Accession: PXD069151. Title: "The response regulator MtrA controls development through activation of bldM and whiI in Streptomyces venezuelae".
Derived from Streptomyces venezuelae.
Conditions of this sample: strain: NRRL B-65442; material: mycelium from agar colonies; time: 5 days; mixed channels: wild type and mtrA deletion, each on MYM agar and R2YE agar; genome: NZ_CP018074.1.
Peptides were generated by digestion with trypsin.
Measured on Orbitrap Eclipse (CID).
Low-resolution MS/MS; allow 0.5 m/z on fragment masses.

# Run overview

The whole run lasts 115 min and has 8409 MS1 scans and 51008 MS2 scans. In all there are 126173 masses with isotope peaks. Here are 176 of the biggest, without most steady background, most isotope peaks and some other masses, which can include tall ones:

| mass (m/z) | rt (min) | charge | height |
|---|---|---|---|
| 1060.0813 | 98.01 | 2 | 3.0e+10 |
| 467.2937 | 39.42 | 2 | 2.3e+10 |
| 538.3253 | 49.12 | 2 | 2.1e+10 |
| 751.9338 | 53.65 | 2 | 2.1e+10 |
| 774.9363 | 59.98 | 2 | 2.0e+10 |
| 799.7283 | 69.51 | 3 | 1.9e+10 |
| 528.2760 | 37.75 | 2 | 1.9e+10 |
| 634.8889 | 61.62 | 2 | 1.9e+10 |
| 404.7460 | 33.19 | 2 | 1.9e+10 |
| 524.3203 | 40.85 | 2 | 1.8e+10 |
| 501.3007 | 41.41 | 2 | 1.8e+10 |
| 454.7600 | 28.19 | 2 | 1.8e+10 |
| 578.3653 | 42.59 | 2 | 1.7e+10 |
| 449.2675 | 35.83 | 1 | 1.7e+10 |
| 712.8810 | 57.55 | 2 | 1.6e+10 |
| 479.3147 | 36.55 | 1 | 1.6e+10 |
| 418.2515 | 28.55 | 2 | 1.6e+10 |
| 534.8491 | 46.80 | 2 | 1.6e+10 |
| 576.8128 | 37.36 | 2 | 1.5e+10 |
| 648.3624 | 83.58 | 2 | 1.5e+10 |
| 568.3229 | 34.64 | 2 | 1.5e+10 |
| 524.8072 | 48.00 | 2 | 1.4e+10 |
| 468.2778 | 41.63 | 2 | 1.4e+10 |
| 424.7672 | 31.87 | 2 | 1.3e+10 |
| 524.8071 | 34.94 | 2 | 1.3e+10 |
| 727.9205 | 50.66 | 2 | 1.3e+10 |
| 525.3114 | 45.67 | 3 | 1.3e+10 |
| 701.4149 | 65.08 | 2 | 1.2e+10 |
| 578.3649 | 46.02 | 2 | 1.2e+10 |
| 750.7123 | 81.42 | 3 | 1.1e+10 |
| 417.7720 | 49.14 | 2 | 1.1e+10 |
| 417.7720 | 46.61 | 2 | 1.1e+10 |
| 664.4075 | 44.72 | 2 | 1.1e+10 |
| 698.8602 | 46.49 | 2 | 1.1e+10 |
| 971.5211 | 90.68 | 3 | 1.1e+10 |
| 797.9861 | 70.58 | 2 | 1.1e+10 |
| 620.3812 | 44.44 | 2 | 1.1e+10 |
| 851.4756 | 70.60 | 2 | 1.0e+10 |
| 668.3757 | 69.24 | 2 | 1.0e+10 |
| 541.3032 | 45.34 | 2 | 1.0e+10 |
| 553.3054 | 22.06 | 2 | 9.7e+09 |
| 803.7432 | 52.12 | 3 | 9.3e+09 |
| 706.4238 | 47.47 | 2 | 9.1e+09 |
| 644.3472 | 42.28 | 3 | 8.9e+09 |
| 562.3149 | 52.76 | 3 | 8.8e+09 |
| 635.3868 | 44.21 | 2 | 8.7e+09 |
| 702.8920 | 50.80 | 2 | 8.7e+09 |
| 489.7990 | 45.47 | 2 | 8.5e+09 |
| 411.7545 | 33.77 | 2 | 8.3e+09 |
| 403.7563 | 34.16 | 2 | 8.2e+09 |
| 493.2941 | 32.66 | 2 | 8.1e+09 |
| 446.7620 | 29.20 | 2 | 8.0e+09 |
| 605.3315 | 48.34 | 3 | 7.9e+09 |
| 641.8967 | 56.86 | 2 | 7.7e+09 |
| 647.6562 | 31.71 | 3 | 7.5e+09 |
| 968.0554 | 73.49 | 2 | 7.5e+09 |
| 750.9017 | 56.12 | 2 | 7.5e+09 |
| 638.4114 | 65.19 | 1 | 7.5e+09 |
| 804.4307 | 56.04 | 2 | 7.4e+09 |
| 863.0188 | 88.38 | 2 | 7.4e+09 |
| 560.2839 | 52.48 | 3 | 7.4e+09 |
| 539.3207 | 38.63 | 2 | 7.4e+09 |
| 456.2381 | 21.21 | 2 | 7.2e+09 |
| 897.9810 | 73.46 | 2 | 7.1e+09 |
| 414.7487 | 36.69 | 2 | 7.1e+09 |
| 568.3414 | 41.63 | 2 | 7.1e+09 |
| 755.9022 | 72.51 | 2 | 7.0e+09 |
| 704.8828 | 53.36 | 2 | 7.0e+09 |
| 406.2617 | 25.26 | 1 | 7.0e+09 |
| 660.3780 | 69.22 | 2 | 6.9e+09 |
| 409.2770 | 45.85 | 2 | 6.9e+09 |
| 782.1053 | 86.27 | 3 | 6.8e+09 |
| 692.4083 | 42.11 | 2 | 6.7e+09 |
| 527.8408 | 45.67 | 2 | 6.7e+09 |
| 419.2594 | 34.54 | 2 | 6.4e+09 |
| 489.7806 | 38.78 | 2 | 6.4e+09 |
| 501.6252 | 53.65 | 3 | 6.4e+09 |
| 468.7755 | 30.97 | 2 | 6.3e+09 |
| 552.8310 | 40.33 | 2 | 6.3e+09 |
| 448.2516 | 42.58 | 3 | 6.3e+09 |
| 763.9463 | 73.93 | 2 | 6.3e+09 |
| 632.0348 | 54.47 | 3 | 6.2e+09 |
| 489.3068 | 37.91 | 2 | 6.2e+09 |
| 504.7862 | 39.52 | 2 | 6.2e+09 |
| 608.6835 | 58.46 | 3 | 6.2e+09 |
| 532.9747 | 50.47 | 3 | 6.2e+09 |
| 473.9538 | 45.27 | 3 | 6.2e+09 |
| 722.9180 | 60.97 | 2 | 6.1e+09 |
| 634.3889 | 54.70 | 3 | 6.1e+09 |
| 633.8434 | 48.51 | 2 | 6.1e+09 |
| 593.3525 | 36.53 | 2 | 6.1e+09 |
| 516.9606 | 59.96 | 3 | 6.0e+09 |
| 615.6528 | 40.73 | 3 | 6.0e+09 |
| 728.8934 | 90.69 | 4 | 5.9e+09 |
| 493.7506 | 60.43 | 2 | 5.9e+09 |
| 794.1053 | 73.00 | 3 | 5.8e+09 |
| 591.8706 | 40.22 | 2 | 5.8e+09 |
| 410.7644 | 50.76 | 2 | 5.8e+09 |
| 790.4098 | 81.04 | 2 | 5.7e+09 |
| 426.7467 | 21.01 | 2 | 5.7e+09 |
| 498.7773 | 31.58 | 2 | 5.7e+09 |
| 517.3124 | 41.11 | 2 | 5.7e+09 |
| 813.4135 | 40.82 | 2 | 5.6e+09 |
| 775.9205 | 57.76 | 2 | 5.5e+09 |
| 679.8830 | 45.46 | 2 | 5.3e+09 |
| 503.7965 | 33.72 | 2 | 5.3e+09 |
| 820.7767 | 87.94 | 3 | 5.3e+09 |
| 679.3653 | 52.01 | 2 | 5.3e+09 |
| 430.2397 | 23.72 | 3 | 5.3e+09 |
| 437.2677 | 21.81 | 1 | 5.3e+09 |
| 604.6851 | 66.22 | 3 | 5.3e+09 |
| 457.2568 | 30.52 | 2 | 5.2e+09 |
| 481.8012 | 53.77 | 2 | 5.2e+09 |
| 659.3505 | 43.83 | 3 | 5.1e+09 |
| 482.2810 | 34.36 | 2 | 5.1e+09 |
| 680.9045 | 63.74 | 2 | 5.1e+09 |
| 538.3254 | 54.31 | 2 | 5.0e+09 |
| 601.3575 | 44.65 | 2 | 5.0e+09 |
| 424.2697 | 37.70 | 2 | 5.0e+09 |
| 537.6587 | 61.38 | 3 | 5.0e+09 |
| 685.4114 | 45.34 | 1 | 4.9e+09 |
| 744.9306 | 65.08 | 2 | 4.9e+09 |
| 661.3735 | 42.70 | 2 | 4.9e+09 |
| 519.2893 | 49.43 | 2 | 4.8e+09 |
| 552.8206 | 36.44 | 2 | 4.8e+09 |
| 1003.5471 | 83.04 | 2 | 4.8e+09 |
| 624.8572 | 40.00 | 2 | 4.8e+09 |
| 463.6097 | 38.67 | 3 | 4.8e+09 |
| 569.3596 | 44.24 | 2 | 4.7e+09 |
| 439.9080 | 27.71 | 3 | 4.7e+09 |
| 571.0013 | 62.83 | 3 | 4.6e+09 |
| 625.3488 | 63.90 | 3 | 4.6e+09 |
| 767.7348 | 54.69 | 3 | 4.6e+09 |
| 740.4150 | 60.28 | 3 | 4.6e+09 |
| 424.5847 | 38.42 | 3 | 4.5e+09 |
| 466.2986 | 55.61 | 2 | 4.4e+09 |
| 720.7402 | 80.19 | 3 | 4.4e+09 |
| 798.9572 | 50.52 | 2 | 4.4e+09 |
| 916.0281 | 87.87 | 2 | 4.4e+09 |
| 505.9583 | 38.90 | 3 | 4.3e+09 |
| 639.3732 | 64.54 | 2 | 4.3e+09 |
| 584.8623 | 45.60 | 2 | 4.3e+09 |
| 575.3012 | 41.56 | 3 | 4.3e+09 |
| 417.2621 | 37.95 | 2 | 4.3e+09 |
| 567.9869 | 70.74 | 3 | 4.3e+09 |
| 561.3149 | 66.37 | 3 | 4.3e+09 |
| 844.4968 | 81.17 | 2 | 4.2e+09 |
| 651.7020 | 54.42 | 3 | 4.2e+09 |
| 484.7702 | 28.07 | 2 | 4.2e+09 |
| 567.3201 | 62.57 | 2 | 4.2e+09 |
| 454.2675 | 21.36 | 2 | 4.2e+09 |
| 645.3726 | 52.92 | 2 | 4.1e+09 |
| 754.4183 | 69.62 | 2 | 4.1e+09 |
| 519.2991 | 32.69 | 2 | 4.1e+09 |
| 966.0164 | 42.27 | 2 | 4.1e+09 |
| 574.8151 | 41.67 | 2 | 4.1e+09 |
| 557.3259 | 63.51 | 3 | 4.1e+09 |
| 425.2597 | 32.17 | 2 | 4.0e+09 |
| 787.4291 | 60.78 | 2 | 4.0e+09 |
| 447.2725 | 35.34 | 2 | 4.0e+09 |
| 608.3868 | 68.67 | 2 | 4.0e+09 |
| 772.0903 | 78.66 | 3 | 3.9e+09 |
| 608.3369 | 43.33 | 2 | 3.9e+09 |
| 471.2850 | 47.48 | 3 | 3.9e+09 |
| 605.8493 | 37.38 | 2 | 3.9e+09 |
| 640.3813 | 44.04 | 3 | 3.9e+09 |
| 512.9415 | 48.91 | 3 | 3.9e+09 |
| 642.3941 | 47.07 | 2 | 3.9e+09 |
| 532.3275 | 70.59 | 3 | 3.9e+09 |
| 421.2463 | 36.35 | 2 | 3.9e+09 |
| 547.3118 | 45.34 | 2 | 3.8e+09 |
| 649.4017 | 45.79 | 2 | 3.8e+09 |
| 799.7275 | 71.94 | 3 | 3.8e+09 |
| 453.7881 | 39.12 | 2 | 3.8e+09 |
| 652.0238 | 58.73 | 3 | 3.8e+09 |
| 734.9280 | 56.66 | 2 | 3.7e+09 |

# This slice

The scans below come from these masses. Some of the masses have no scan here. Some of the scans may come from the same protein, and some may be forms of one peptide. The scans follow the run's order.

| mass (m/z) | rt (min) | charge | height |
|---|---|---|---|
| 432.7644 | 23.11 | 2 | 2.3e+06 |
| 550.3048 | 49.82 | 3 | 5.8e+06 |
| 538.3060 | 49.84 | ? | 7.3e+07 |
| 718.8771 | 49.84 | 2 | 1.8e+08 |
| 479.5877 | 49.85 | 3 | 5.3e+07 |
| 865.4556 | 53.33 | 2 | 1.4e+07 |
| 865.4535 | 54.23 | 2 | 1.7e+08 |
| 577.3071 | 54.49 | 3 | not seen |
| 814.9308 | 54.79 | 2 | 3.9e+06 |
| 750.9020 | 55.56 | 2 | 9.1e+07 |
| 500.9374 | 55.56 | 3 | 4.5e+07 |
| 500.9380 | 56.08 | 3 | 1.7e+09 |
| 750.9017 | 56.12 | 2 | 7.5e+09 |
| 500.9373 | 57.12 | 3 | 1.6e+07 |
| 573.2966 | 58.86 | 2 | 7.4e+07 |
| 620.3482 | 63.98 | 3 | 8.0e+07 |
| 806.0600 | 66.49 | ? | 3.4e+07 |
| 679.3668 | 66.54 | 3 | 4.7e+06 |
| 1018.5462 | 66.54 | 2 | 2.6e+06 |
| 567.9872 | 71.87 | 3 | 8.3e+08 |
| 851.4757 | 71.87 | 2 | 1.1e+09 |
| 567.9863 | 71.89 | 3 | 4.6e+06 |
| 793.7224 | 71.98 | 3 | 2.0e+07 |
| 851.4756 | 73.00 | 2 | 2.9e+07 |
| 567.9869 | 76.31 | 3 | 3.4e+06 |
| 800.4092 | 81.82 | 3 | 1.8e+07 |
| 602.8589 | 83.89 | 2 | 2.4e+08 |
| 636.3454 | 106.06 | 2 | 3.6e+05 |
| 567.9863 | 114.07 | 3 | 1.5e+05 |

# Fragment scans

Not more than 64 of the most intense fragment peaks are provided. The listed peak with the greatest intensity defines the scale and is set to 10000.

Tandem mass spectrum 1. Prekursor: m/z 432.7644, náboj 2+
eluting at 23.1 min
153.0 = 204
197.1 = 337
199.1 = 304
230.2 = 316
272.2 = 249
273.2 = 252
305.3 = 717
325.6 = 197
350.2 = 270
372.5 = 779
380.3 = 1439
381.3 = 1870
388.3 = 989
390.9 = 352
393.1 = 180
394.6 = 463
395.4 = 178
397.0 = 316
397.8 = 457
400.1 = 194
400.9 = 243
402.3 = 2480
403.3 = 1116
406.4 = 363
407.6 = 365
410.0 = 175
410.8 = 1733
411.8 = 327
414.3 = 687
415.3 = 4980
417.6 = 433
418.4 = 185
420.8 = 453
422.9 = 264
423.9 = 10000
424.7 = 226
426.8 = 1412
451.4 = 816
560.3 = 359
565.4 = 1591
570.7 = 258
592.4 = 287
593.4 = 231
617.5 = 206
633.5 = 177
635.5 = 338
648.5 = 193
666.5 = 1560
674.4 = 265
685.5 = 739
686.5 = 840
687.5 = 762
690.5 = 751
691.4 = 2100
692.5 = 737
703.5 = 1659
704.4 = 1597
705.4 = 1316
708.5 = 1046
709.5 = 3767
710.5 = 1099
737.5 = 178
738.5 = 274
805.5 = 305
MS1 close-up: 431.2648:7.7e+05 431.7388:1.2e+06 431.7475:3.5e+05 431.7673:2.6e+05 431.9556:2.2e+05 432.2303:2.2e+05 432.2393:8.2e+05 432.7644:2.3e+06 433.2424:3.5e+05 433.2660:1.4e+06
Ion assignments: none made
Possible identities: unassigned

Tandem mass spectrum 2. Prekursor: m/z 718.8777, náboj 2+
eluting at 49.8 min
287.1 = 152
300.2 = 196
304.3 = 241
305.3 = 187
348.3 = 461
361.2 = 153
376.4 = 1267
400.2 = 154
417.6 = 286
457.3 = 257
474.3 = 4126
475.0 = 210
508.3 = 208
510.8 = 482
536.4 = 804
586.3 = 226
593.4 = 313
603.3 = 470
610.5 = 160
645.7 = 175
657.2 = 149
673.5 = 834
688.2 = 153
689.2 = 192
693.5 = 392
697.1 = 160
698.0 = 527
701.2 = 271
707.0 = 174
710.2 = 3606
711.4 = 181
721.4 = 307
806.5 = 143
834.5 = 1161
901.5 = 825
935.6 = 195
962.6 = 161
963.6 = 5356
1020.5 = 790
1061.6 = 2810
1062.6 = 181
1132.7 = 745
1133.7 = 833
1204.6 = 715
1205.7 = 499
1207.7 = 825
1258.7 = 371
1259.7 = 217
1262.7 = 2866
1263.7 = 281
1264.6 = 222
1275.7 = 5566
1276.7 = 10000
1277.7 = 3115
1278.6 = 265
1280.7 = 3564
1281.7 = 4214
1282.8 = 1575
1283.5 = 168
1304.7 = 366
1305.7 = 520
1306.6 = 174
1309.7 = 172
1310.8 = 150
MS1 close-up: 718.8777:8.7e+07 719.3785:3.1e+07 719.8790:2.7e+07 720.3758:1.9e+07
Ion assignments: 963.6 b6 | 474.3 y4 | 710.2 p-H2O 2+ | 1262.7 b9 | 1061.6 y9 | 376.4 b1 | 834.5 b5 | 1133.7 b8 | 901.5 y8 | 536.4 b2 | 1020.5 b7 | 603.3 y5 | 348.3 a1 | 693.5 a4 | 593.4 b3 | 721.4 b4 | 1263.7 b9 isotope | 457.3 y4-NH3 | 304.3 y2 | 508.3 a2 | 1062.6 y9 isotope
Possible identities:
  [TMTpro]-AC[Carbamidomethyl]GQIEGLER [99%]
Source protein: tRNA-2-methylthio-N(6)-dimethylallyladenosine synthase (miaB, A0A5P2AT59)

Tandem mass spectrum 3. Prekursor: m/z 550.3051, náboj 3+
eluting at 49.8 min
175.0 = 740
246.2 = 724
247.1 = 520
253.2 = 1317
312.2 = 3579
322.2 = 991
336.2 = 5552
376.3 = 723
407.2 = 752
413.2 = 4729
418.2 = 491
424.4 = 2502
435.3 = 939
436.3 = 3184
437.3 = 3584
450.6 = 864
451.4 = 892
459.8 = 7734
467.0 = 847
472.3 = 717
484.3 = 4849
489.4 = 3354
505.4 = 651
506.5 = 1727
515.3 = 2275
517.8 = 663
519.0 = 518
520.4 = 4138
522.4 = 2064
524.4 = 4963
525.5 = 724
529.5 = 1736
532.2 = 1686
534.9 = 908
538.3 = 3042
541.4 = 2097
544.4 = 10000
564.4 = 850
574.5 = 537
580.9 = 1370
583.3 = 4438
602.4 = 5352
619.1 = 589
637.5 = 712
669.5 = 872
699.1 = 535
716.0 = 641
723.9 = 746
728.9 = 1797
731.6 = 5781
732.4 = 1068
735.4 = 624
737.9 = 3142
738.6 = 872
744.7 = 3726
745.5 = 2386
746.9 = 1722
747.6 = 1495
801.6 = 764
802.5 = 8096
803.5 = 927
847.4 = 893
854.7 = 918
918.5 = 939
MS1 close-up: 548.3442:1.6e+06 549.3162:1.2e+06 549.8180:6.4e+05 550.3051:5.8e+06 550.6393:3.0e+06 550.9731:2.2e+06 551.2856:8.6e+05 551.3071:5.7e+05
Ion assignments: 802.5 b5 | 459.8 y8 2+ or b6 2+ | 731.6 b4 | 602.4 b3 | 524.4 y9 2+ | 489.4 b2 | 737.9 b11 2+ | 424.4 y7 2+ | 515.3 y9-H2O 2+ | 728.9 b11-H2O 2+ | 580.9 y10 2+ | 918.5 y8 | 803.5 b5 isotope | 847.4 y7 | 175.0 y1 | 376.3 b1 | 637.5 y11 2+ | 574.5 a3
Possible identities:
  [TMTpro]-ALLEADVAYHSR [60%]
Source protein: Transcriptional regulator (DEJ46_12115, A0A5P2B2J7), if the peptide is right

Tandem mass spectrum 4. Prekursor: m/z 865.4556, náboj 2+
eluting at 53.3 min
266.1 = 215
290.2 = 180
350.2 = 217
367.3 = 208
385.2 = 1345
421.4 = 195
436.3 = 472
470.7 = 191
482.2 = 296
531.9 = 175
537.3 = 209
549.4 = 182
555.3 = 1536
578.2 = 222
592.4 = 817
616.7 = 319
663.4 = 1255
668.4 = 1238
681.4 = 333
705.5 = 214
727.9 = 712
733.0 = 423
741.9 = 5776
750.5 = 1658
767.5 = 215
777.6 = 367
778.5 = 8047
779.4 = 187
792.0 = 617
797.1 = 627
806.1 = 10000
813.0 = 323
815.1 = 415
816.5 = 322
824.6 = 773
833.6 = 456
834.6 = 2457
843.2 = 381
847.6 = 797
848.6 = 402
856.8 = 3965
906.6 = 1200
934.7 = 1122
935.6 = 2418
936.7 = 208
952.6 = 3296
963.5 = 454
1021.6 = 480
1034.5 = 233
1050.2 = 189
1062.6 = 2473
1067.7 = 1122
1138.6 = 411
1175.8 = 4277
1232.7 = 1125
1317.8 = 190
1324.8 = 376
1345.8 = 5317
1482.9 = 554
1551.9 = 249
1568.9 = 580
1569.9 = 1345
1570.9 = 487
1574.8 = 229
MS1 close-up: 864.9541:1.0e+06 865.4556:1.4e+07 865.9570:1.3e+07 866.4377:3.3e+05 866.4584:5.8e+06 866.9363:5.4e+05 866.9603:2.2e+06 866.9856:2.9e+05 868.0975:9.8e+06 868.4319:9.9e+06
Ion assignments: 806.1 b13 2+ | 778.5 b5 | 741.9 b12 2+ | 1345.8 b11 | 1175.8 b9 | 856.8 p-H2O 2+ | 952.6 y9 | 1062.6 b8 | 935.6 y9-NH3 or a7 | 750.5 y7-NH3 or a5 | 555.3 y5 | 385.2 y3 | 663.4 b4 | 668.4 y6 | 906.6 b6 | 1232.7 b10 | 1067.7 y10 | 592.4 b3 | 824.6 y8 | 1482.9 b12 | 963.5 b7 | 1138.6 y11 | 1324.8 y13 | 767.5 y7 | 537.3 y5-H2O | 367.3 y3-H2O | 779.4 b5 isotope
Possible identities:
  [TMTpro]-TGEADQGVIGLHQT [99%]
Source protein: Crp/Fnr family transcriptional regulator (DEJ46_12835, A0A5P2ASQ0)

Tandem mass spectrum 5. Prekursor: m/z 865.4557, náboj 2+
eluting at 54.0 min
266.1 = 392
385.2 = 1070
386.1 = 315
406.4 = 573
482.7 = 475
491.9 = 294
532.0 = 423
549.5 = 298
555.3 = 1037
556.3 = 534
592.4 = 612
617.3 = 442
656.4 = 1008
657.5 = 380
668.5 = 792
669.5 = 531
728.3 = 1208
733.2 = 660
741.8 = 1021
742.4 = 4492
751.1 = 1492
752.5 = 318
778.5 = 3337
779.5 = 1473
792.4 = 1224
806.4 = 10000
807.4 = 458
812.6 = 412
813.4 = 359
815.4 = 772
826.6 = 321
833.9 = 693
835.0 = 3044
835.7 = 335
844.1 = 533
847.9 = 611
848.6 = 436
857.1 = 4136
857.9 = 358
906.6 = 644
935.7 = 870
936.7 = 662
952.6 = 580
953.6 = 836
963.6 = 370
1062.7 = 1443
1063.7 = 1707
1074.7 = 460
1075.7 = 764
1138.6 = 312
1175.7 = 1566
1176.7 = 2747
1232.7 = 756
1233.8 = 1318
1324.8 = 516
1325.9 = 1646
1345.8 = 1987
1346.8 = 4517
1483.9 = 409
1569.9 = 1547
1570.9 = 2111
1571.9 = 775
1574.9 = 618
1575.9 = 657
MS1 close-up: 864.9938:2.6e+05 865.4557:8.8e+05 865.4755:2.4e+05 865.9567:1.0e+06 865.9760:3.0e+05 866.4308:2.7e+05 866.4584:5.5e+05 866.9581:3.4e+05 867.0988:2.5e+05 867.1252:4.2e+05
Same precursor as scan 4. Shared peaks include that scan's b10, b11, y3, y5, y6, y9, y11 and y13.
Ion assignments: 778.5 b5 | 1345.8 b11 | 1175.7 b9 | 779.5 b5 isotope | 1062.7 b8 | 385.2 y3 | 555.3 y5 | 935.7 y9-NH3 or a7 | 668.5 y6 | 1232.7 b10 | 906.6 b6 | 592.4 b3 | 952.6 y9 | 406.4 b1 | 1324.8 y13 | 963.6 b7 | 386.1 y3 isotope | 1138.6 y11
Possible identities:
  [TMTpro]-TGEADQGVIGLHQT [99%]
Source protein: Crp/Fnr family transcriptional regulator (DEJ46_12835, A0A5P2ASQ0)

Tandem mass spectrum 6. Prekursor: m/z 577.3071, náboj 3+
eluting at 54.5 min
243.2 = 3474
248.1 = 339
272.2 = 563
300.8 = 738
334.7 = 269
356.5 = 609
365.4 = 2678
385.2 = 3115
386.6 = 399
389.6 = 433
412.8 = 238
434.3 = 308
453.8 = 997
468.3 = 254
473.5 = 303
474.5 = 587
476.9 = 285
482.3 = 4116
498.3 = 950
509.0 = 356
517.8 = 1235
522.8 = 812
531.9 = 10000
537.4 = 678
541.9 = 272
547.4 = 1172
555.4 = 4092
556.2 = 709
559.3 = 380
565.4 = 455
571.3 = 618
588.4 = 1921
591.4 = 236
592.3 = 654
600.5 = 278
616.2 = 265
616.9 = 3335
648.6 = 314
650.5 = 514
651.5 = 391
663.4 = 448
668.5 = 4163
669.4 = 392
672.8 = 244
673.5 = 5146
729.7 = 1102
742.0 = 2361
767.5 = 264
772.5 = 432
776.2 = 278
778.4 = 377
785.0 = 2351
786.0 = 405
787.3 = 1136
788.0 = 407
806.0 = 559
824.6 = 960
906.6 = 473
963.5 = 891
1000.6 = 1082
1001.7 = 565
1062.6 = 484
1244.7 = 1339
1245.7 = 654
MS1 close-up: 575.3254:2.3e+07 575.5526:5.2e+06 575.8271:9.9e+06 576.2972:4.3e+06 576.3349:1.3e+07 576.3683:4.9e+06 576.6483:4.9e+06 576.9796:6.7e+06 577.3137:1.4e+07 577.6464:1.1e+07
Same neutral mass as scan 5, in a different charge state. Recurring here: scan 5's b3, b5, b6, b7, b8, y3, y5 and y6.
Ion assignments: 531.9 b8 2+ | 673.5 b11 2+ | 668.5 y6 | 482.3 b7 2+ | 555.4 y5 | 616.9 b10 2+ | 385.2 y3 | 742.0 b12 2+ | 588.4 b9 2+ | 453.8 b6 2+ | 824.6 y8 | 498.3 y4 | 963.5 b7 | 522.8 b8-H2O 2+ | 556.2 y5 isotope | 537.4 y5-H2O | 592.3 b3 | 806.0 b13 2+ | 650.5 y6-H2O | 1062.6 b8 | 906.6 b6 | 663.4 b4 | 669.4 y6 isotope | 778.4 b5 | 248.1 y2 | 476.9 y9 2+ | 334.7 y6 2+ | 767.5 y7 | 412.8 y8 2+
Possible identities:
  [TMTpro]-TGEADQGVIGLHQT [99%]
Source protein: Crp/Fnr family transcriptional regulator (DEJ46_12835, A0A5P2ASQ0)

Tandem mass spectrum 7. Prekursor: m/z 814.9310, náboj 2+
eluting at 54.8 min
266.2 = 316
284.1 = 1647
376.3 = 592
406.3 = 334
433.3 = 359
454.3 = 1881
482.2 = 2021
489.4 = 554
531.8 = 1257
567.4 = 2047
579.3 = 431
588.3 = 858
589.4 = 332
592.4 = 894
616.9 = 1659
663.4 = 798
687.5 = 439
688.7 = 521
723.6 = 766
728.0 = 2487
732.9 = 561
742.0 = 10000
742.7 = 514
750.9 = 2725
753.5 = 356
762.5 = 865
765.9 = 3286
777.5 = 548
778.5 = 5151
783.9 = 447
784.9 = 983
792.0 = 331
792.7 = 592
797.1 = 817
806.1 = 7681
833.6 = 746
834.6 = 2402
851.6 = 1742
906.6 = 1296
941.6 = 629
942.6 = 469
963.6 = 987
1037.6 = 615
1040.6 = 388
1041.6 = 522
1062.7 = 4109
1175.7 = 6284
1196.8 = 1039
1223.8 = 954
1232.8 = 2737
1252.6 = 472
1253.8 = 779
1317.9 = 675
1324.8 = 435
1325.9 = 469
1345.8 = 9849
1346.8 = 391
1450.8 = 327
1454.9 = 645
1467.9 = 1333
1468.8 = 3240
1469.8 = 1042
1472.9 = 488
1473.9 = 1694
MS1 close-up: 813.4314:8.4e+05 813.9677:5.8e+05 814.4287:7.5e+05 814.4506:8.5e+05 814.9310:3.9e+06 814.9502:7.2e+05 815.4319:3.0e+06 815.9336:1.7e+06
Against scan 4, the neutral mass is about 101.05 Da lighter. Recurring here: scan 4's b5, b6, b7, b8, b9, b10, b11 and b12 2+. Moved by the same mass: scan 4's y3 to 284.1 (y2 here), y5 to 454.3 (y4 here), y6 to 567.4 (y5 here), y8 to 723.6 (y7 here), y9 to 851.6 (y8 here).
Ion assignments: 742.0 b12 2+ | 1345.8 b11 | 806.1 p-H2O 2+ | 1175.7 b9 | 778.5 b5 | 1062.7 b8 | 1232.8 b10 | 834.6 y8-NH3 | 567.4 y5 | 454.3 y4 | 851.6 y8 | 284.1 y2 | 906.6 b6 | 963.6 b7 | 1223.8 y12 | 592.4 b3 | 663.4 b4 | 723.6 y7 | 833.6 y8-H2O | 1317.9 a11 | 1454.9 a12 | 1037.6 y10 | 1346.8 b11 isotope | 406.3 b1 | 266.2 y2-H2O
Possible identities:
  [TMTpro]-TGEADQGVIGLHQ [99%]
Source protein: Crp/Fnr family transcriptional regulator (DEJ46_12835, A0A5P2ASQ0)

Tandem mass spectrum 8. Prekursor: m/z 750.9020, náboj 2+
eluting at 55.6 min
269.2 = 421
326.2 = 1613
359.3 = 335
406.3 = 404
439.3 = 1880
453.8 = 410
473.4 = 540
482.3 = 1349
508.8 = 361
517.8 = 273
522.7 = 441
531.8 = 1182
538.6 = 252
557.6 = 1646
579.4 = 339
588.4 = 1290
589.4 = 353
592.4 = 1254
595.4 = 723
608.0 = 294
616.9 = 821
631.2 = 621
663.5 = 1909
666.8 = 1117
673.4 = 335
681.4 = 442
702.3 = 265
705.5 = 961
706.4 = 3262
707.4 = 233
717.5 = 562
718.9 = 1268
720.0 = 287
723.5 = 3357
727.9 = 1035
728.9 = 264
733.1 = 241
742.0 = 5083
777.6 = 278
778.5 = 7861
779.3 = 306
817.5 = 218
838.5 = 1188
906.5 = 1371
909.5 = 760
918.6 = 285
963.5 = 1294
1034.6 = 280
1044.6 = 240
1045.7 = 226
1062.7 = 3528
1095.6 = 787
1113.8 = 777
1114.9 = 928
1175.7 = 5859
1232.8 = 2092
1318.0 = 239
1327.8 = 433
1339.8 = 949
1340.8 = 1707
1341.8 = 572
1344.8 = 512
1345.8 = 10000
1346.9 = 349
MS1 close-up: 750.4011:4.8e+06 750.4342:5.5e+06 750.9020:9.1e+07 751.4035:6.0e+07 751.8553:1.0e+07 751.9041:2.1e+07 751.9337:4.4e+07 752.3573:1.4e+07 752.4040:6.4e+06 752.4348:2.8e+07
Compared with scan 7, the neutral mass is about 128.06 Da lighter. Recurring here: scan 7's b4, b5, b6, b7, b8, b9, b10 and b11. Shifted by that mass: that scan's y4 to 326.2 (y3 here), y5 to 439.3 (y4 here), y7 to 595.4 (y6 here), y8 to 723.5 (y7 here), y10 to 909.5 (y9 here).
Ion assignments: 1345.8 b11 | 778.5 b5 | 1175.7 b9 | 742.0 p-H2O 2+ | 1062.7 b8 | 723.5 y7 | 706.4 y7-NH3 | 1232.8 b10 | 663.5 b4 | 439.3 y4 | 326.2 y3 | 906.5 b6 | 963.5 b7 | 592.4 b3 | 838.5 y8 | 705.5 y7-H2O | 1095.6 y11 | 909.5 y9 | 595.4 y6 | 1327.8 b11-H2O | 269.2 y2 | 406.3 b1 | 1346.9 b11 isotope | 779.3 b5 isotope | 1034.6 a8 | 1044.6 b8-H2O | 707.4 y7-NH3 isotope
Possible identities:
  [TMTpro]-TGEADQGVIGLH [99%]
Source protein: Crp/Fnr family transcriptional regulator (DEJ46_12835, A0A5P2ASQ0)

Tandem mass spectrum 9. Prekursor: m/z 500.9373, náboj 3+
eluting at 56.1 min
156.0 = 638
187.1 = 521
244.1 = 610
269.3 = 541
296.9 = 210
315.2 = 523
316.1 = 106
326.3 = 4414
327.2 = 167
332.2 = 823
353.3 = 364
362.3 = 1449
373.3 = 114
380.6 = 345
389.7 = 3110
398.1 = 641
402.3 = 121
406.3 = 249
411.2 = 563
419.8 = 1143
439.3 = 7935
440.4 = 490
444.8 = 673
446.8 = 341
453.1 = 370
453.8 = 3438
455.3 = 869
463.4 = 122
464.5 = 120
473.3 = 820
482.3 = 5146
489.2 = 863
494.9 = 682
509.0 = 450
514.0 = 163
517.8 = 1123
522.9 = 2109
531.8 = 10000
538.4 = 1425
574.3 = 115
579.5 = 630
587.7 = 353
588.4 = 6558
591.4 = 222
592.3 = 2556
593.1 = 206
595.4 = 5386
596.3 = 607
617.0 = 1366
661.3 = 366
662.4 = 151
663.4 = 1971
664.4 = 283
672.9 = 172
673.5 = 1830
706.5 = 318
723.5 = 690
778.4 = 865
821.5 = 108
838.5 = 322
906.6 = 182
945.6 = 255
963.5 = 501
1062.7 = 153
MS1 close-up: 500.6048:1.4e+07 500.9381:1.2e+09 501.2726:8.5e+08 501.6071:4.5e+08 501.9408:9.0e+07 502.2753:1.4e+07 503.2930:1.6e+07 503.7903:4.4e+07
Same neutral mass as scan 8, at another charge. Shared peaks include scan 8's b7, b8, y2, y3, y4, y6, y7 and y8.
Ion assignments: 531.8 b8 2+ | 439.3 y4 | 588.4 b9 2+ | 595.4 y6 | 482.3 b7 2+ | 326.3 y3 | 453.8 b6 2+ | 389.7 b5 2+ | 592.3 b3 | 522.9 b8-H2O 2+ | 663.4 b4 | 673.5 b11 2+ | 362.3 y7 2+ | 538.4 y5 | 617.0 b10 2+ | 419.8 y8 2+ | 455.3 y9 2+ | 778.4 b5 | 332.2 b4 2+ | 473.3 b7-H2O 2+ | 723.5 y7 | 444.8 b6-H2O 2+ | 156.0 y1 | 579.5 b9-H2O 2+ | 596.3 y6 isotope | 269.3 y2 | 963.5 b7 | 440.4 y4 isotope | 838.5 y8 | 406.3 b1 | 906.6 b6 | 1062.7 b8
Possible identities:
  [TMTpro]-TGEADQGVIGLH [99%]
Source protein: Crp/Fnr family transcriptional regulator (DEJ46_12835, A0A5P2ASQ0)

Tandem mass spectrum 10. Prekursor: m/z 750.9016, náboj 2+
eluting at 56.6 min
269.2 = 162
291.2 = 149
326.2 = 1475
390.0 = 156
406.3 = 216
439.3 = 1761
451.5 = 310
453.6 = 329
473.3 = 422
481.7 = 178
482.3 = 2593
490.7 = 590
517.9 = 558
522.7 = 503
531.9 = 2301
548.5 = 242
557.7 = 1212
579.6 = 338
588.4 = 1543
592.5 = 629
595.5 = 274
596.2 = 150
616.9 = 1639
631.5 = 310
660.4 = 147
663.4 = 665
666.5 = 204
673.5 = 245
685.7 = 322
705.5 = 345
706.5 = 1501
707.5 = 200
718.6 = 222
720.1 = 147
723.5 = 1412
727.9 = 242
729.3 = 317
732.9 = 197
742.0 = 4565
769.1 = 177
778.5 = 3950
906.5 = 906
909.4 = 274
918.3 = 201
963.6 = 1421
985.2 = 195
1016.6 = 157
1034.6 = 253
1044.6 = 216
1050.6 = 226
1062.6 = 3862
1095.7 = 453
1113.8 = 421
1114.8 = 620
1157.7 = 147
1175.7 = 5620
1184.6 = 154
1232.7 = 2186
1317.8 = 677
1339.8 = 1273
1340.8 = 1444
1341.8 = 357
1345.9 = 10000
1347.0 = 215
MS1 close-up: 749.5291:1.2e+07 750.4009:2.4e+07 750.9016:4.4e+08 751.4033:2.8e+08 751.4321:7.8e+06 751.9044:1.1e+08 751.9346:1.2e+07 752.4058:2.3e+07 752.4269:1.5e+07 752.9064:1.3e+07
The same precursor as scan 8. Recurring here: scan 8's b11, y2, y3, y4, y6, y7, y9 and y11.
Ion assignments: 1345.9 b11 | 1175.7 b9 | 742.0 p-H2O 2+ | 778.5 b5 | 1062.6 b8 | 1232.7 b10 | 439.3 y4 | 706.5 y7-NH3 | 326.2 y3 | 963.6 b7 | 723.5 y7 | 906.5 b6 | 1317.8 a11 | 663.4 b4 | 592.5 b3 | 1095.7 y11 | 705.5 y7-H2O | 909.4 y9 | 595.5 y6 | 1034.6 a8 | 548.5 y11 2+ | 1044.6 b8-H2O | 406.3 b1 | 1347.0 b11 isotope | 707.5 y7-NH3 isotope | 269.2 y2
Possible identities:
  [TMTpro]-TGEADQGVIGLH [99%]
Source protein: Crp/Fnr family transcriptional regulator (DEJ46_12835, A0A5P2ASQ0)

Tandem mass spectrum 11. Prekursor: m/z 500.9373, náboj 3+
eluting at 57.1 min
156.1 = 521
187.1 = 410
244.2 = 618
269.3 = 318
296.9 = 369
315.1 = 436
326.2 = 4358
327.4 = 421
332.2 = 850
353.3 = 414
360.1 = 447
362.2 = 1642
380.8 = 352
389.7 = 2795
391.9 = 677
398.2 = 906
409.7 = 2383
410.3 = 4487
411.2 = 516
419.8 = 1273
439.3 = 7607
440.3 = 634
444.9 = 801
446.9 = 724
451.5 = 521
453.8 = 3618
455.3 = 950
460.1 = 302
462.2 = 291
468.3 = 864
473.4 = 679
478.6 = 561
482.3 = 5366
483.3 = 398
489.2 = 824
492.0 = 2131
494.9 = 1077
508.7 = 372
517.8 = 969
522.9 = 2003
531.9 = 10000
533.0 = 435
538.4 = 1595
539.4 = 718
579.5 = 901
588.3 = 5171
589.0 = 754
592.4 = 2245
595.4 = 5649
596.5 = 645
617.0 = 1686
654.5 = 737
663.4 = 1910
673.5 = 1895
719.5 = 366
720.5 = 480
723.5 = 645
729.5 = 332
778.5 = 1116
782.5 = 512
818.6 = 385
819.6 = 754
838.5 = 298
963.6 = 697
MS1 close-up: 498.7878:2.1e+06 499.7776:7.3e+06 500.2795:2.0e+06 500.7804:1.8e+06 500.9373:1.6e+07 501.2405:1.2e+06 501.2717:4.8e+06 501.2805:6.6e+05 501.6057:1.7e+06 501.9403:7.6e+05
Same precursor as scan 9. Recurring here: that scan's y4, y5, y6, y7, y7 2+, y8, y8 2+ and y9 2+.
Ion assignments: 531.9 b8 2+ | 439.3 y4 | 595.4 y6 | 482.3 b7 2+ | 588.3 b9 2+ | 326.2 y3 | 453.8 b6 2+ | 389.7 b5 2+ | 592.4 b3 | 522.9 b8-H2O 2+ | 663.4 b4 | 673.5 b11 2+ | 617.0 b10 2+ | 362.2 y7 2+ | 538.4 y5 | 419.8 y8 2+ | 778.5 b5 | 455.3 y9 2+ | 579.5 b9-H2O 2+ | 332.2 b4 2+ | 444.9 b6-H2O 2+ | 963.6 b7 | 596.5 y6 isotope | 723.5 y7 | 440.3 y4 isotope | 156.1 y1 | 269.3 y2 | 838.5 y8
Possible identities:
  [TMTpro]-TGEADQGVIGLH [99%]
Source protein: Crp/Fnr family transcriptional regulator (DEJ46_12835, A0A5P2ASQ0)

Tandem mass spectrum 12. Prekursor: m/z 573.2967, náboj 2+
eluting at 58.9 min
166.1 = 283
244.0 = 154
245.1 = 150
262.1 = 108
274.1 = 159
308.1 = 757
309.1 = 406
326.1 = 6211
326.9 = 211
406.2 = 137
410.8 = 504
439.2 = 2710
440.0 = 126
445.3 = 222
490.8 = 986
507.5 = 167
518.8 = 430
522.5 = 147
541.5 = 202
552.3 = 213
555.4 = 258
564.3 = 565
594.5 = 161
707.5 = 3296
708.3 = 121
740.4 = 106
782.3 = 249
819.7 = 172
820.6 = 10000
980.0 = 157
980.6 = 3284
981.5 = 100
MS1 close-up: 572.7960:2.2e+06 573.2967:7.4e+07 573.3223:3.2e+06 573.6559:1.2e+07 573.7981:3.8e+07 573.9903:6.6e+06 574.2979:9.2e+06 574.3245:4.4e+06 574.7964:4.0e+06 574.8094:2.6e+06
Ion assignments: 820.6 b5 | 326.1 y2 | 707.5 b4 | 980.6 b6 | 439.2 y3 | 308.1 y2-H2O | 564.3 p-H2O 2+ | 166.1 y1 | 552.3 y4 | 440.0 y3 isotope | 981.5 b6 isotope
Possible identities:
  [TMTpro]-TTSIIC[Carbamidomethyl]M[Oxidation] [85%]
  [TMTpro]-TTSILC[Carbamidomethyl]M[Oxidation] [15%]
These differ only by I and L, which have the same mass.
Source protein: Crp/Fnr family transcriptional regulator (DEJ46_12835, A0A5P2ASQ0)

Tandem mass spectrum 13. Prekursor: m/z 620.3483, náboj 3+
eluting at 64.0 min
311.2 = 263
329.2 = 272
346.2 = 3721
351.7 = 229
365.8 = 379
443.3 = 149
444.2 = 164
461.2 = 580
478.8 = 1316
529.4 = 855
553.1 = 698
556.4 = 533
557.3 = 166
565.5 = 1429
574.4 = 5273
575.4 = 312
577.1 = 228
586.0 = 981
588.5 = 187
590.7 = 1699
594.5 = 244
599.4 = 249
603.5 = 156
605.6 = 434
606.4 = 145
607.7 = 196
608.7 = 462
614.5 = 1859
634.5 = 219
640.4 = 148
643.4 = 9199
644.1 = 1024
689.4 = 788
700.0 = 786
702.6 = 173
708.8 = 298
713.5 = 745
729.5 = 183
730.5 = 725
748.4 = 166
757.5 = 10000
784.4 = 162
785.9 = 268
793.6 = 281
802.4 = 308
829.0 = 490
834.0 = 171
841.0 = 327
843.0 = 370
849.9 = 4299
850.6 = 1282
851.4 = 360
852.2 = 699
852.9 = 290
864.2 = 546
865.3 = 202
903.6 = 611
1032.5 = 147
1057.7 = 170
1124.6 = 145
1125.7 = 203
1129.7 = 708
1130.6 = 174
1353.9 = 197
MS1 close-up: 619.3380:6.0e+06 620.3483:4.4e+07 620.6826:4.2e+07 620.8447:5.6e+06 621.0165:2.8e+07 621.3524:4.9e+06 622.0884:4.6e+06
Ion assignments: 757.5 b11 2+ | 346.2 y3 | 565.5 y10 2+ | 478.8 b6 2+ | 586.0 b8 2+ | 529.4 b7 2+ | 689.4 y6 | 713.5 b4-NH3 | 730.5 b4 | 1129.7 y10 | 903.6 y8 | 461.2 y4 | 556.4 y10-H2O 2+ | 365.8 b4 2+ | 843.0 b13 2+ | 802.4 y7 | 329.2 y3-NH3 | 785.9 b12 2+ | 577.1 b8-H2O 2+ | 1130.6 y10 isotope | 1057.7 b7 | 1032.5 y9
Possible identities:
  [TMTpro]-RGLVPETIEVN[Deamidated]GNR [99%]
Source protein: Crp/Fnr family transcriptional regulator (DEJ46_12835, A0A5P2ASQ0)

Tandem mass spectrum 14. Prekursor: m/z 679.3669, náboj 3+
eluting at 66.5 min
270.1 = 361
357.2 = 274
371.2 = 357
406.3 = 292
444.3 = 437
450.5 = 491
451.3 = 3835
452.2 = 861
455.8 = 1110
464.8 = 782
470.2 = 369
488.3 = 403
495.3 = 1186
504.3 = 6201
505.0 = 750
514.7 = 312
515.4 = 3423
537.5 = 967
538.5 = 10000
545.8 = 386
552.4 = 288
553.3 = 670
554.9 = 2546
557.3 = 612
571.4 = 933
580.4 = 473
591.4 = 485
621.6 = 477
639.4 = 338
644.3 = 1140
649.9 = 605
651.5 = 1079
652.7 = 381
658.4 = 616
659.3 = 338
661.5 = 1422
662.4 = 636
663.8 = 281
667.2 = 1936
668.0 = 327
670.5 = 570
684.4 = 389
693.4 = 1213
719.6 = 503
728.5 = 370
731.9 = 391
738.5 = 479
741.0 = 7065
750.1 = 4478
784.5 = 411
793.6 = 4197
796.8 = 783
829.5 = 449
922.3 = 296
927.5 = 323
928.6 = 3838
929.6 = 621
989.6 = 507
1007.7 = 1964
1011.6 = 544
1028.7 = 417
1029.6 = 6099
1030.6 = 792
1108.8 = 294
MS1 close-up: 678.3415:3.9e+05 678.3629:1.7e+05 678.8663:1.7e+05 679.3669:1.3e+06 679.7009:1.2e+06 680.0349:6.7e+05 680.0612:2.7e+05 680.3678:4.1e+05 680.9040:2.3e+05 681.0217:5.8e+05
Ion assignments: 538.5 y2 | 741.0 b11-H2O 2+ | 504.3 y7 2+ | 1029.6 b6 | 750.1 b11 2+ | 793.6 b12 2+ | 928.6 b5 | 451.3 y1 | 515.4 b6 2+ | 554.9 y8 2+ or b7-H2O 2+ | 1007.7 y7 | 693.4 b10 2+ | 495.3 y7-H2O 2+ | 455.8 y6 2+ | 651.5 y3 | 537.5 a2 | 452.2 y1 isotope | 1030.6 b6 isotope | 929.6 b5 isotope | 649.9 b9 2+ | 1011.6 b6-H2O | 989.6 y7-H2O | 738.5 y4 | 829.5 b4 | 652.7 y3 isotope | 728.5 b3 | 1108.8 y8 | 406.3 a1
Possible identities:
  [TMTpro]-EMYTVTPGDSLSK[TMTpro] [99%]
Source protein: Peptidase (DEJ46_04395, A0A5P2ALF2)

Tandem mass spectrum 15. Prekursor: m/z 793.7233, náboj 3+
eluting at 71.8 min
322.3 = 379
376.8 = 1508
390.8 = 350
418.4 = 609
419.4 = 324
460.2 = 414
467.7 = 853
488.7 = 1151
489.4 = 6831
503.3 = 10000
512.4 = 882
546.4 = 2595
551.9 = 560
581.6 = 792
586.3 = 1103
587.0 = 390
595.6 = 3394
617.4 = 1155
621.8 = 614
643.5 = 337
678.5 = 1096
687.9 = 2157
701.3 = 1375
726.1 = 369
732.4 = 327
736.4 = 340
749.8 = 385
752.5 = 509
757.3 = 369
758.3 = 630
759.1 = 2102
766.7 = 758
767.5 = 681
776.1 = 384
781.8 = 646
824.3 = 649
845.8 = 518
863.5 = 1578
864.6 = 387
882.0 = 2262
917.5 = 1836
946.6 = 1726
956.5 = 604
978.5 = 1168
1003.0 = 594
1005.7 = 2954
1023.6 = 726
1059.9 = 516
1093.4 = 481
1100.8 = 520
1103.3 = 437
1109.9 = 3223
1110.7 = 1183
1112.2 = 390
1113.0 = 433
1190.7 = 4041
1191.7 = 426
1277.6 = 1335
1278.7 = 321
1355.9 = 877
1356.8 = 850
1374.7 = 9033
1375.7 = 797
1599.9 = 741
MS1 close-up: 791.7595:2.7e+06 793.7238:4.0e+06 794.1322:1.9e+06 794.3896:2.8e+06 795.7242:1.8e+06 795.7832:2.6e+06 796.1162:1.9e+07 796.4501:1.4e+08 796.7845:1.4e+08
Ion assignments: 503.3 b7 2+ | 1374.7 y12 | 1190.7 y10 | 595.6 b9 2+ | 1005.7 b7 | 546.4 b2 | 882.0 b14 2+ | 687.9 y12 2+ | 759.1 b12 2+ | 917.5 y17 2+ or b6-NH3 | 946.6 b15 2+ | 863.5 y7 | 701.3 b11 2+ | 1277.6 y11 | 978.5 y8 | 617.4 y5 | 586.3 b9-H2O 2+ | 467.7 b6 2+ | 1375.7 y12 isotope | 1599.9 y15 | 418.4 b1 | 1003.0 b16 2+ | 551.9 b8 2+ | 1103.3 b18 2+ | 1191.7 y10 isotope | 864.6 y7 isotope | 390.8 b4 2+ | 643.5 b3 | 732.4 y6 | 1278.7 y11 isotope
Possible identities:
  [TMTpro]-LQPHD[Dehydrated]GAPSPDDMDELLSR [85%]
Source protein: Crp/Fnr family transcriptional regulator (DEJ46_12835, A0A5P2ASQ0)

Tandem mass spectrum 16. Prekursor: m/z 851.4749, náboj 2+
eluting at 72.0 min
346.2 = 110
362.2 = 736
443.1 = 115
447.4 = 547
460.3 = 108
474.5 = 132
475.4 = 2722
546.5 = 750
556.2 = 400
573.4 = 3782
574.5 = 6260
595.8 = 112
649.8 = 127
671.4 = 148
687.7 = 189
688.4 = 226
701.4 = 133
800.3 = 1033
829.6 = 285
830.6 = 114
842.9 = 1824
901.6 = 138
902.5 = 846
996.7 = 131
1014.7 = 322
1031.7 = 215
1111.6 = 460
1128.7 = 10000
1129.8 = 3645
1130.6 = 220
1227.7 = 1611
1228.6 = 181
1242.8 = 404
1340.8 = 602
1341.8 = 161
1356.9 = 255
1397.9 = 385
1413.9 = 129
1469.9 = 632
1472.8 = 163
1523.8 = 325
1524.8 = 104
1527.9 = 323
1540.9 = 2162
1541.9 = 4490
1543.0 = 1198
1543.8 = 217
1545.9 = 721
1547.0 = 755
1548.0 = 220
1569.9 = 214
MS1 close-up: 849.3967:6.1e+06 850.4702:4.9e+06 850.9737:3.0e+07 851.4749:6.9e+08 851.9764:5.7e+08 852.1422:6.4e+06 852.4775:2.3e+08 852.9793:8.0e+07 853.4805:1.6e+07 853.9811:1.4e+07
Ion assignments: 1128.7 y10 | 574.5 b3 | 1129.8 y10 isotope | 475.4 b2 | 1227.7 y11 | 800.3 b5 | 902.5 y8 | 546.5 a3 | 362.2 b1 | 1340.8 y12 | 447.4 a2 | 1111.6 y10-NH3 | 1242.8 b9 | 1527.9 b12 | 1014.7 b7 | 1356.9 b10 | 688.4 y6 | 1031.7 y9 | 1228.6 y11 isotope | 1341.8 y12 isotope | 901.6 b6 | 996.7 b7-H2O | 1413.9 b11 | 346.2 y3 | 460.3 y4
Possible identities:
  [TMTpro]-GLVPETIEVNGNR [99%]
Source protein: Crp/Fnr family transcriptional regulator (DEJ46_12835, A0A5P2ASQ0)

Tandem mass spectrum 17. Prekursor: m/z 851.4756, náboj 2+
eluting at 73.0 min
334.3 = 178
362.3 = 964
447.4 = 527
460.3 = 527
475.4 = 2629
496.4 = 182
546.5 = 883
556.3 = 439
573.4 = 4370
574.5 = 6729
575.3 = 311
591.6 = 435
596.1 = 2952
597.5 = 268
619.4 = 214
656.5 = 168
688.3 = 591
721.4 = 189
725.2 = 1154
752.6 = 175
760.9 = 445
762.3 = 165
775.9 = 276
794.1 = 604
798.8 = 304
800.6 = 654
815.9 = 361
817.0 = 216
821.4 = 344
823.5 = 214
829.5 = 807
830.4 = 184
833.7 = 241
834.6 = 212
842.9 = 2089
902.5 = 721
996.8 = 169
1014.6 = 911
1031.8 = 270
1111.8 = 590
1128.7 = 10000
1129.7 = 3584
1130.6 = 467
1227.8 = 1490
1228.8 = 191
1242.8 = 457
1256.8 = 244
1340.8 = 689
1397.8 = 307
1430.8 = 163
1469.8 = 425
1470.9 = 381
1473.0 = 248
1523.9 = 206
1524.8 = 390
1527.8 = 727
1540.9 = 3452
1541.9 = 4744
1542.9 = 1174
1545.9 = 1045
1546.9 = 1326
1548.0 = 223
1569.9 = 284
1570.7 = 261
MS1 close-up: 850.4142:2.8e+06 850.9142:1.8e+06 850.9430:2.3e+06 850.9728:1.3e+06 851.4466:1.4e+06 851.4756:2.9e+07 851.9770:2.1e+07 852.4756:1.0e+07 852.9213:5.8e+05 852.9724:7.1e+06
The same precursor as scan 16. The peaks in common include scan 16's b9, b12, y4, y6, y8, y10, y11 and y12.
Ion assignments: 1128.7 y10 | 574.5 b3 | 1129.7 y10 isotope | 475.4 b2 | 842.9 p-H2O 2+ | 1227.8 y11 | 362.3 b1 | 1014.6 b7 | 546.5 a3 | 1527.8 b12 | 902.5 y8 | 1340.8 y12 | 800.6 b5 | 688.3 y6 | 447.4 a2 | 460.3 y4 | 1242.8 b9 | 575.3 b3 isotope | 1228.8 y11 isotope | 334.3 a1
Possible identities:
  [TMTpro]-GLVPETIEVNGNR [99%]
Source protein: Crp/Fnr family transcriptional regulator (DEJ46_12835, A0A5P2ASQ0)

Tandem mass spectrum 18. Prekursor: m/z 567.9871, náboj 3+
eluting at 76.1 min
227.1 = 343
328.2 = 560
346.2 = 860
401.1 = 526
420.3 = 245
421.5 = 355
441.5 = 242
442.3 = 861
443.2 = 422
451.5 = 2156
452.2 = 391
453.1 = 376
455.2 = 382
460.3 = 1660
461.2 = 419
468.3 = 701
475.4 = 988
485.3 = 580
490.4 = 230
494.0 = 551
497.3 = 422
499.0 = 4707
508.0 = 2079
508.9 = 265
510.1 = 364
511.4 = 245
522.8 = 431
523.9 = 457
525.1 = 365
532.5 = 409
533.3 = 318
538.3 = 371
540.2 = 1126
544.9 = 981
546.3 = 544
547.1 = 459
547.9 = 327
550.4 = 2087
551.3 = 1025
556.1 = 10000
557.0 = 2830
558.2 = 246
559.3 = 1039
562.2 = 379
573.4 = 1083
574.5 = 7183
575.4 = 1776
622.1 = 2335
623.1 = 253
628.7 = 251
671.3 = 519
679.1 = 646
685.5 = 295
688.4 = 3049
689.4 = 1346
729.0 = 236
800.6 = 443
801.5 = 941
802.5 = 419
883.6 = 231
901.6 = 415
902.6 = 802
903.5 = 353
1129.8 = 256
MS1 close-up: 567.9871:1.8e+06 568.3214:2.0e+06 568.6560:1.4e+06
Same neutral mass as scan 17, at another charge, but 3 min later. The peaks in common include that scan's b2, b3, b5, y4, y6 and y8.
Ion assignments: 574.5 b3 | 499.0 b7-H2O 2+ | 688.4 y6 | 622.1 b9 2+ | 451.5 b6 2+ | 508.0 b7 2+ | 575.4 b3 isotope | 460.3 y4 | 689.4 y6 isotope | 559.3 y5 | 475.4 b2 | 801.5 y7 | 442.3 b6-H2O 2+ or y4-H2O | 346.2 y3 | 902.6 y8 | 679.1 b10 2+ | 328.2 y3-H2O | 800.6 b5 | 461.2 y4 isotope | 802.5 y7 isotope | 901.6 b6 | 903.5 y8 isotope | 883.6 b6-H2O
Possible identities:
  [TMTpro]-GLVPETIEVNGNR [99%]
Source protein: Crp/Fnr family transcriptional regulator (DEJ46_12835, A0A5P2ASQ0)

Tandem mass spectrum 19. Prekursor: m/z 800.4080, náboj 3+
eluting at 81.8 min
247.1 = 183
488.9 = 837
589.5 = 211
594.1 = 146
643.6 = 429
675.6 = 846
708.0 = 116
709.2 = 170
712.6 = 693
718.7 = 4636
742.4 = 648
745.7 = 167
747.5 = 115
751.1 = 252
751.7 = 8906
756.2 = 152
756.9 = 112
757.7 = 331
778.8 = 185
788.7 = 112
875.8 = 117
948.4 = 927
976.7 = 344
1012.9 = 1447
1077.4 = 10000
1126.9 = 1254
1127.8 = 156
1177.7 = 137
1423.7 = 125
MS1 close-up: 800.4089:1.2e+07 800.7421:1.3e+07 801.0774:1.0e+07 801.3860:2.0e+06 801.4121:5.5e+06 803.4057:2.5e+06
Ion assignments: 1077.4 b17 2+ | 1012.9 y18 2+ or b16 2+ | 1126.9 b18 2+ | 948.4 b15 2+ or y17 2+ | 488.9 b7 2+ | 712.6 y12 2+ | 643.6 b10 2+ | 976.7 b7 | 757.7 b12 2+ | 247.1 y2 | 1423.7 y12
Possible identities:
  [TMTpro]-AESIGLTPLVEVHDEEEVE [90%]
Source protein: Indole-3-glycerol phosphate synthase (trpC, A0A5P2DGP0)

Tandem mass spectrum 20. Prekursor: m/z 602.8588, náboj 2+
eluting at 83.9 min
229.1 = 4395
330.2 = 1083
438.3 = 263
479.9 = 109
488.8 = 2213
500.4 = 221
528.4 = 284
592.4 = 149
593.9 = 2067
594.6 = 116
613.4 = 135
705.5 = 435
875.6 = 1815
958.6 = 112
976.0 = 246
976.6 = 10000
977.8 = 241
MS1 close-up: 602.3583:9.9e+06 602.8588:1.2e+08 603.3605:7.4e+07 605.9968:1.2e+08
Ion assignments: 976.6 b7 | 229.1 y2 | 593.9 p-H2O 2+ | 875.6 b6 | 330.2 y3 | 705.5 b4 | 977.8 b7 isotope | 500.4 y5 | 592.4 b3 | 613.4 y6 | 958.6 b7-H2O
Possible identities:
  [TMTpro]-AESIGLTPL [95%]
Source protein: Indole-3-glycerol phosphate synthase (trpC, A0A5P2DGP0)

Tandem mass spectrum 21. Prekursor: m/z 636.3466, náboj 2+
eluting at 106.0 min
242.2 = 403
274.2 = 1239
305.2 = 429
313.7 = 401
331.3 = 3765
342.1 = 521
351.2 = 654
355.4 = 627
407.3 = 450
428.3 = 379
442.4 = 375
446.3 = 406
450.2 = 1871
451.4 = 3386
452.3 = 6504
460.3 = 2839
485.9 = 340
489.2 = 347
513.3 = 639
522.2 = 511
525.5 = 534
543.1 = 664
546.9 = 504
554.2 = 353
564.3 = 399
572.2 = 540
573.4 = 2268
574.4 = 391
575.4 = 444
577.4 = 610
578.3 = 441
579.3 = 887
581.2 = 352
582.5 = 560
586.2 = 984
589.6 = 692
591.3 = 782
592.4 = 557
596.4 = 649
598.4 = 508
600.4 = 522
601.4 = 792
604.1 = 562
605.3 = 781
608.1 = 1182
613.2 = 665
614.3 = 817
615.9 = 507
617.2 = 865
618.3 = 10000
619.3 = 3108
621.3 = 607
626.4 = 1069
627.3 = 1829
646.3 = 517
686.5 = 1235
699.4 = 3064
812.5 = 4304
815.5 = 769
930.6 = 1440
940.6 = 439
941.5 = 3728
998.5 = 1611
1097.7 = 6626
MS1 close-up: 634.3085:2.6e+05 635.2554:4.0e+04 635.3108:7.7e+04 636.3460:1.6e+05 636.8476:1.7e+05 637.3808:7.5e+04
Ion assignments: 1097.7 b10 | 812.5 b7 | 331.3 y3 | 941.5 b8 | 699.4 b6 | 460.3 y4 | 573.4 y5 | 627.3 p-H2O 2+ | 998.5 b9 | 930.6 y8 | 274.2 y2 | 686.5 y6 | 586.2 b5 | 815.5 y7 | 574.4 y5 isotope
Possible identities:
  [Acetyl]-SVLDEIIEGVR [99%]
Source protein: Indole-3-glycerol phosphate synthase (trpC, A0A5P2DGP0)

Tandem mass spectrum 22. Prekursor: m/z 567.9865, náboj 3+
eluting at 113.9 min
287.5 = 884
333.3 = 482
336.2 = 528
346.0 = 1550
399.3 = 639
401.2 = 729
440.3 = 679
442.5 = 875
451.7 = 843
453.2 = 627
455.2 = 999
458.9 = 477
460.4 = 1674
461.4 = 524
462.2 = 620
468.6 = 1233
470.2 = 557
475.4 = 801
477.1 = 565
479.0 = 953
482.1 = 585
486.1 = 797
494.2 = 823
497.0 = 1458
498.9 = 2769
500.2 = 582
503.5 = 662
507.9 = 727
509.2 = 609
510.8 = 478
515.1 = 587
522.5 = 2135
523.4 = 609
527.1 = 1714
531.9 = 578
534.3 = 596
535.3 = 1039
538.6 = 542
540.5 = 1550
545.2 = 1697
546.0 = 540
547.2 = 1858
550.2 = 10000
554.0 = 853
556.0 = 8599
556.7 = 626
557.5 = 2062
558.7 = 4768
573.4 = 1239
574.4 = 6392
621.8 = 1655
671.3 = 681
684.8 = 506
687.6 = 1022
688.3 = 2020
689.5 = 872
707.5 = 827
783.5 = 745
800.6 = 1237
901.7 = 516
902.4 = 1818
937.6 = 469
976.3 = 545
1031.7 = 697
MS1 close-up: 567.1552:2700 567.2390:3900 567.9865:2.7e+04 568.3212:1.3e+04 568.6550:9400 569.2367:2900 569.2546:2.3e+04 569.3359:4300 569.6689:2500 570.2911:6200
The same neutral mass as scan 17, at another charge, but 41 min later. Shared peaks include scan 17's b2, b3, b5, y4, y6 and y8.
Ion assignments: 556.0 y10-H2O 2+ | 574.4 b3 | 498.9 b7-H2O 2+ | 688.3 y6 | 902.4 y8 | 460.4 y4 | 621.8 b9 2+ | 346.0 y3 | 800.6 b5 | 689.5 y6 isotope | 451.7 y8 2+ or b6 2+ | 707.5 b11 2+ | 475.4 b2 | 1031.7 y9 | 461.4 y4 isotope
Possible identities:
  [TMTpro]-GLVPETIEVNGNR [99%]
Source protein: Crp/Fnr family transcriptional regulator (DEJ46_12835, A0A5P2ASQ0)

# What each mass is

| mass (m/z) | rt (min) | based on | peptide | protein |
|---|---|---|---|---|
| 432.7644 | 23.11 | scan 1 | not assigned | - |
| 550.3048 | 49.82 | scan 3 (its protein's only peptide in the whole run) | [TMTpro]-ALLEADVAYHSR (uncertain) | Transcriptional regulator (A0A5P2B2J7), if the peptide is right (rests on one peptide) |
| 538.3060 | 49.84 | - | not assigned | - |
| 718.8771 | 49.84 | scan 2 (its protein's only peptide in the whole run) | [TMTpro]-AC[Carbamidomethyl]GQIEGLER | miaB (rests on one peptide) |
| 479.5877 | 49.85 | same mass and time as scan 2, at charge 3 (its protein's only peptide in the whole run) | [TMTpro]-AC[Carbamidomethyl]GQIEGLER | miaB (rests on one peptide) |
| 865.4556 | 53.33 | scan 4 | [TMTpro]-TGEADQGVIGLHQT | Crp/Fnr family transcriptional regulator (A0A5P2ASQ0) |
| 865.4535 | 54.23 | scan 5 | [TMTpro]-TGEADQGVIGLHQT | Crp/Fnr family transcriptional regulator (A0A5P2ASQ0) |
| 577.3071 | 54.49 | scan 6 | [TMTpro]-TGEADQGVIGLHQT | Crp/Fnr family transcriptional regulator (A0A5P2ASQ0) |
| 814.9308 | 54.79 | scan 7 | [TMTpro]-TGEADQGVIGLHQ | Crp/Fnr family transcriptional regulator (A0A5P2ASQ0) |
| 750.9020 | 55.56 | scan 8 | [TMTpro]-TGEADQGVIGLH | Crp/Fnr family transcriptional regulator (A0A5P2ASQ0) |
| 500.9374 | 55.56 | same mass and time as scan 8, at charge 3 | [TMTpro]-TGEADQGVIGLH | Crp/Fnr family transcriptional regulator (A0A5P2ASQ0) |
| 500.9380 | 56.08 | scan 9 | [TMTpro]-TGEADQGVIGLH | Crp/Fnr family transcriptional regulator (A0A5P2ASQ0) |
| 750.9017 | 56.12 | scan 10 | [TMTpro]-TGEADQGVIGLH | Crp/Fnr family transcriptional regulator (A0A5P2ASQ0) |
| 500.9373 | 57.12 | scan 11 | [TMTpro]-TGEADQGVIGLH | Crp/Fnr family transcriptional regulator (A0A5P2ASQ0) |
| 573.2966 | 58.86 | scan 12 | [TMTpro]-TTSIIC[Carbamidomethyl]M[Oxidation] | Crp/Fnr family transcriptional regulator (A0A5P2ASQ0) |
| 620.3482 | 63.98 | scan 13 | [TMTpro]-RGLVPETIEVN[Deamidated]GNR | Crp/Fnr family transcriptional regulator (A0A5P2ASQ0) |
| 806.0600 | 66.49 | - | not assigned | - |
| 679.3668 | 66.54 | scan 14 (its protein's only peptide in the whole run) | [TMTpro]-EMYTVTPGDSLSK[TMTpro] | Peptidase (A0A5P2ALF2) (rests on one peptide) |
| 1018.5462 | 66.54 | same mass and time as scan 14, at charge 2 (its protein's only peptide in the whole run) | [TMTpro]-EMYTVTPGDSLSK[TMTpro] | Peptidase (A0A5P2ALF2) (rests on one peptide) |
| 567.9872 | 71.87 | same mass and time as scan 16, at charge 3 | [TMTpro]-GLVPETIEVNGNR | Crp/Fnr family transcriptional regulator (A0A5P2ASQ0) |
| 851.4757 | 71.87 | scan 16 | [TMTpro]-GLVPETIEVNGNR | Crp/Fnr family transcriptional regulator (A0A5P2ASQ0) |
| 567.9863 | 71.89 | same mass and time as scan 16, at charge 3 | [TMTpro]-GLVPETIEVNGNR | Crp/Fnr family transcriptional regulator (A0A5P2ASQ0) |
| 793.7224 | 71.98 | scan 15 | [TMTpro]-LQPHD[Dehydrated]GAPSPDDMDELLSR | Crp/Fnr family transcriptional regulator (A0A5P2ASQ0) |
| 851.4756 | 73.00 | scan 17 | [TMTpro]-GLVPETIEVNGNR | Crp/Fnr family transcriptional regulator (A0A5P2ASQ0) |
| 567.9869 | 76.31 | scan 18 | [TMTpro]-GLVPETIEVNGNR | Crp/Fnr family transcriptional regulator (A0A5P2ASQ0) |
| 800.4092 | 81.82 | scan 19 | [TMTpro]-AESIGLTPLVEVHDEEEVE | trpC |
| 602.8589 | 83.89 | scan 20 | [TMTpro]-AESIGLTPL | trpC |
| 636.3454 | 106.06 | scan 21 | [Acetyl]-SVLDEIIEGVR | trpC |
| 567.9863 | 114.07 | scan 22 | [TMTpro]-GLVPETIEVNGNR | Crp/Fnr family transcriptional regulator (A0A5P2ASQ0) |

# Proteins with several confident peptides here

- Scans 4, 5, 6, 7, 8, 9, 10, 11, 12, 13, 15, 16, 17, 18 and 22: 7 peptides of Crp/Fnr family transcriptional regulator (DEJ46_12835, A0A5P2ASQ0). These scans cover residues 319-337, 361-374, 396-402 and 404-417 of its 470 residues.
- Scans 19, 20 and 21: 3 peptides of Indole-3-glycerol phosphate synthase (trpC, A0A5P2DGP0). These scans cover residues 2-12 and 155-173 of its 269 residues.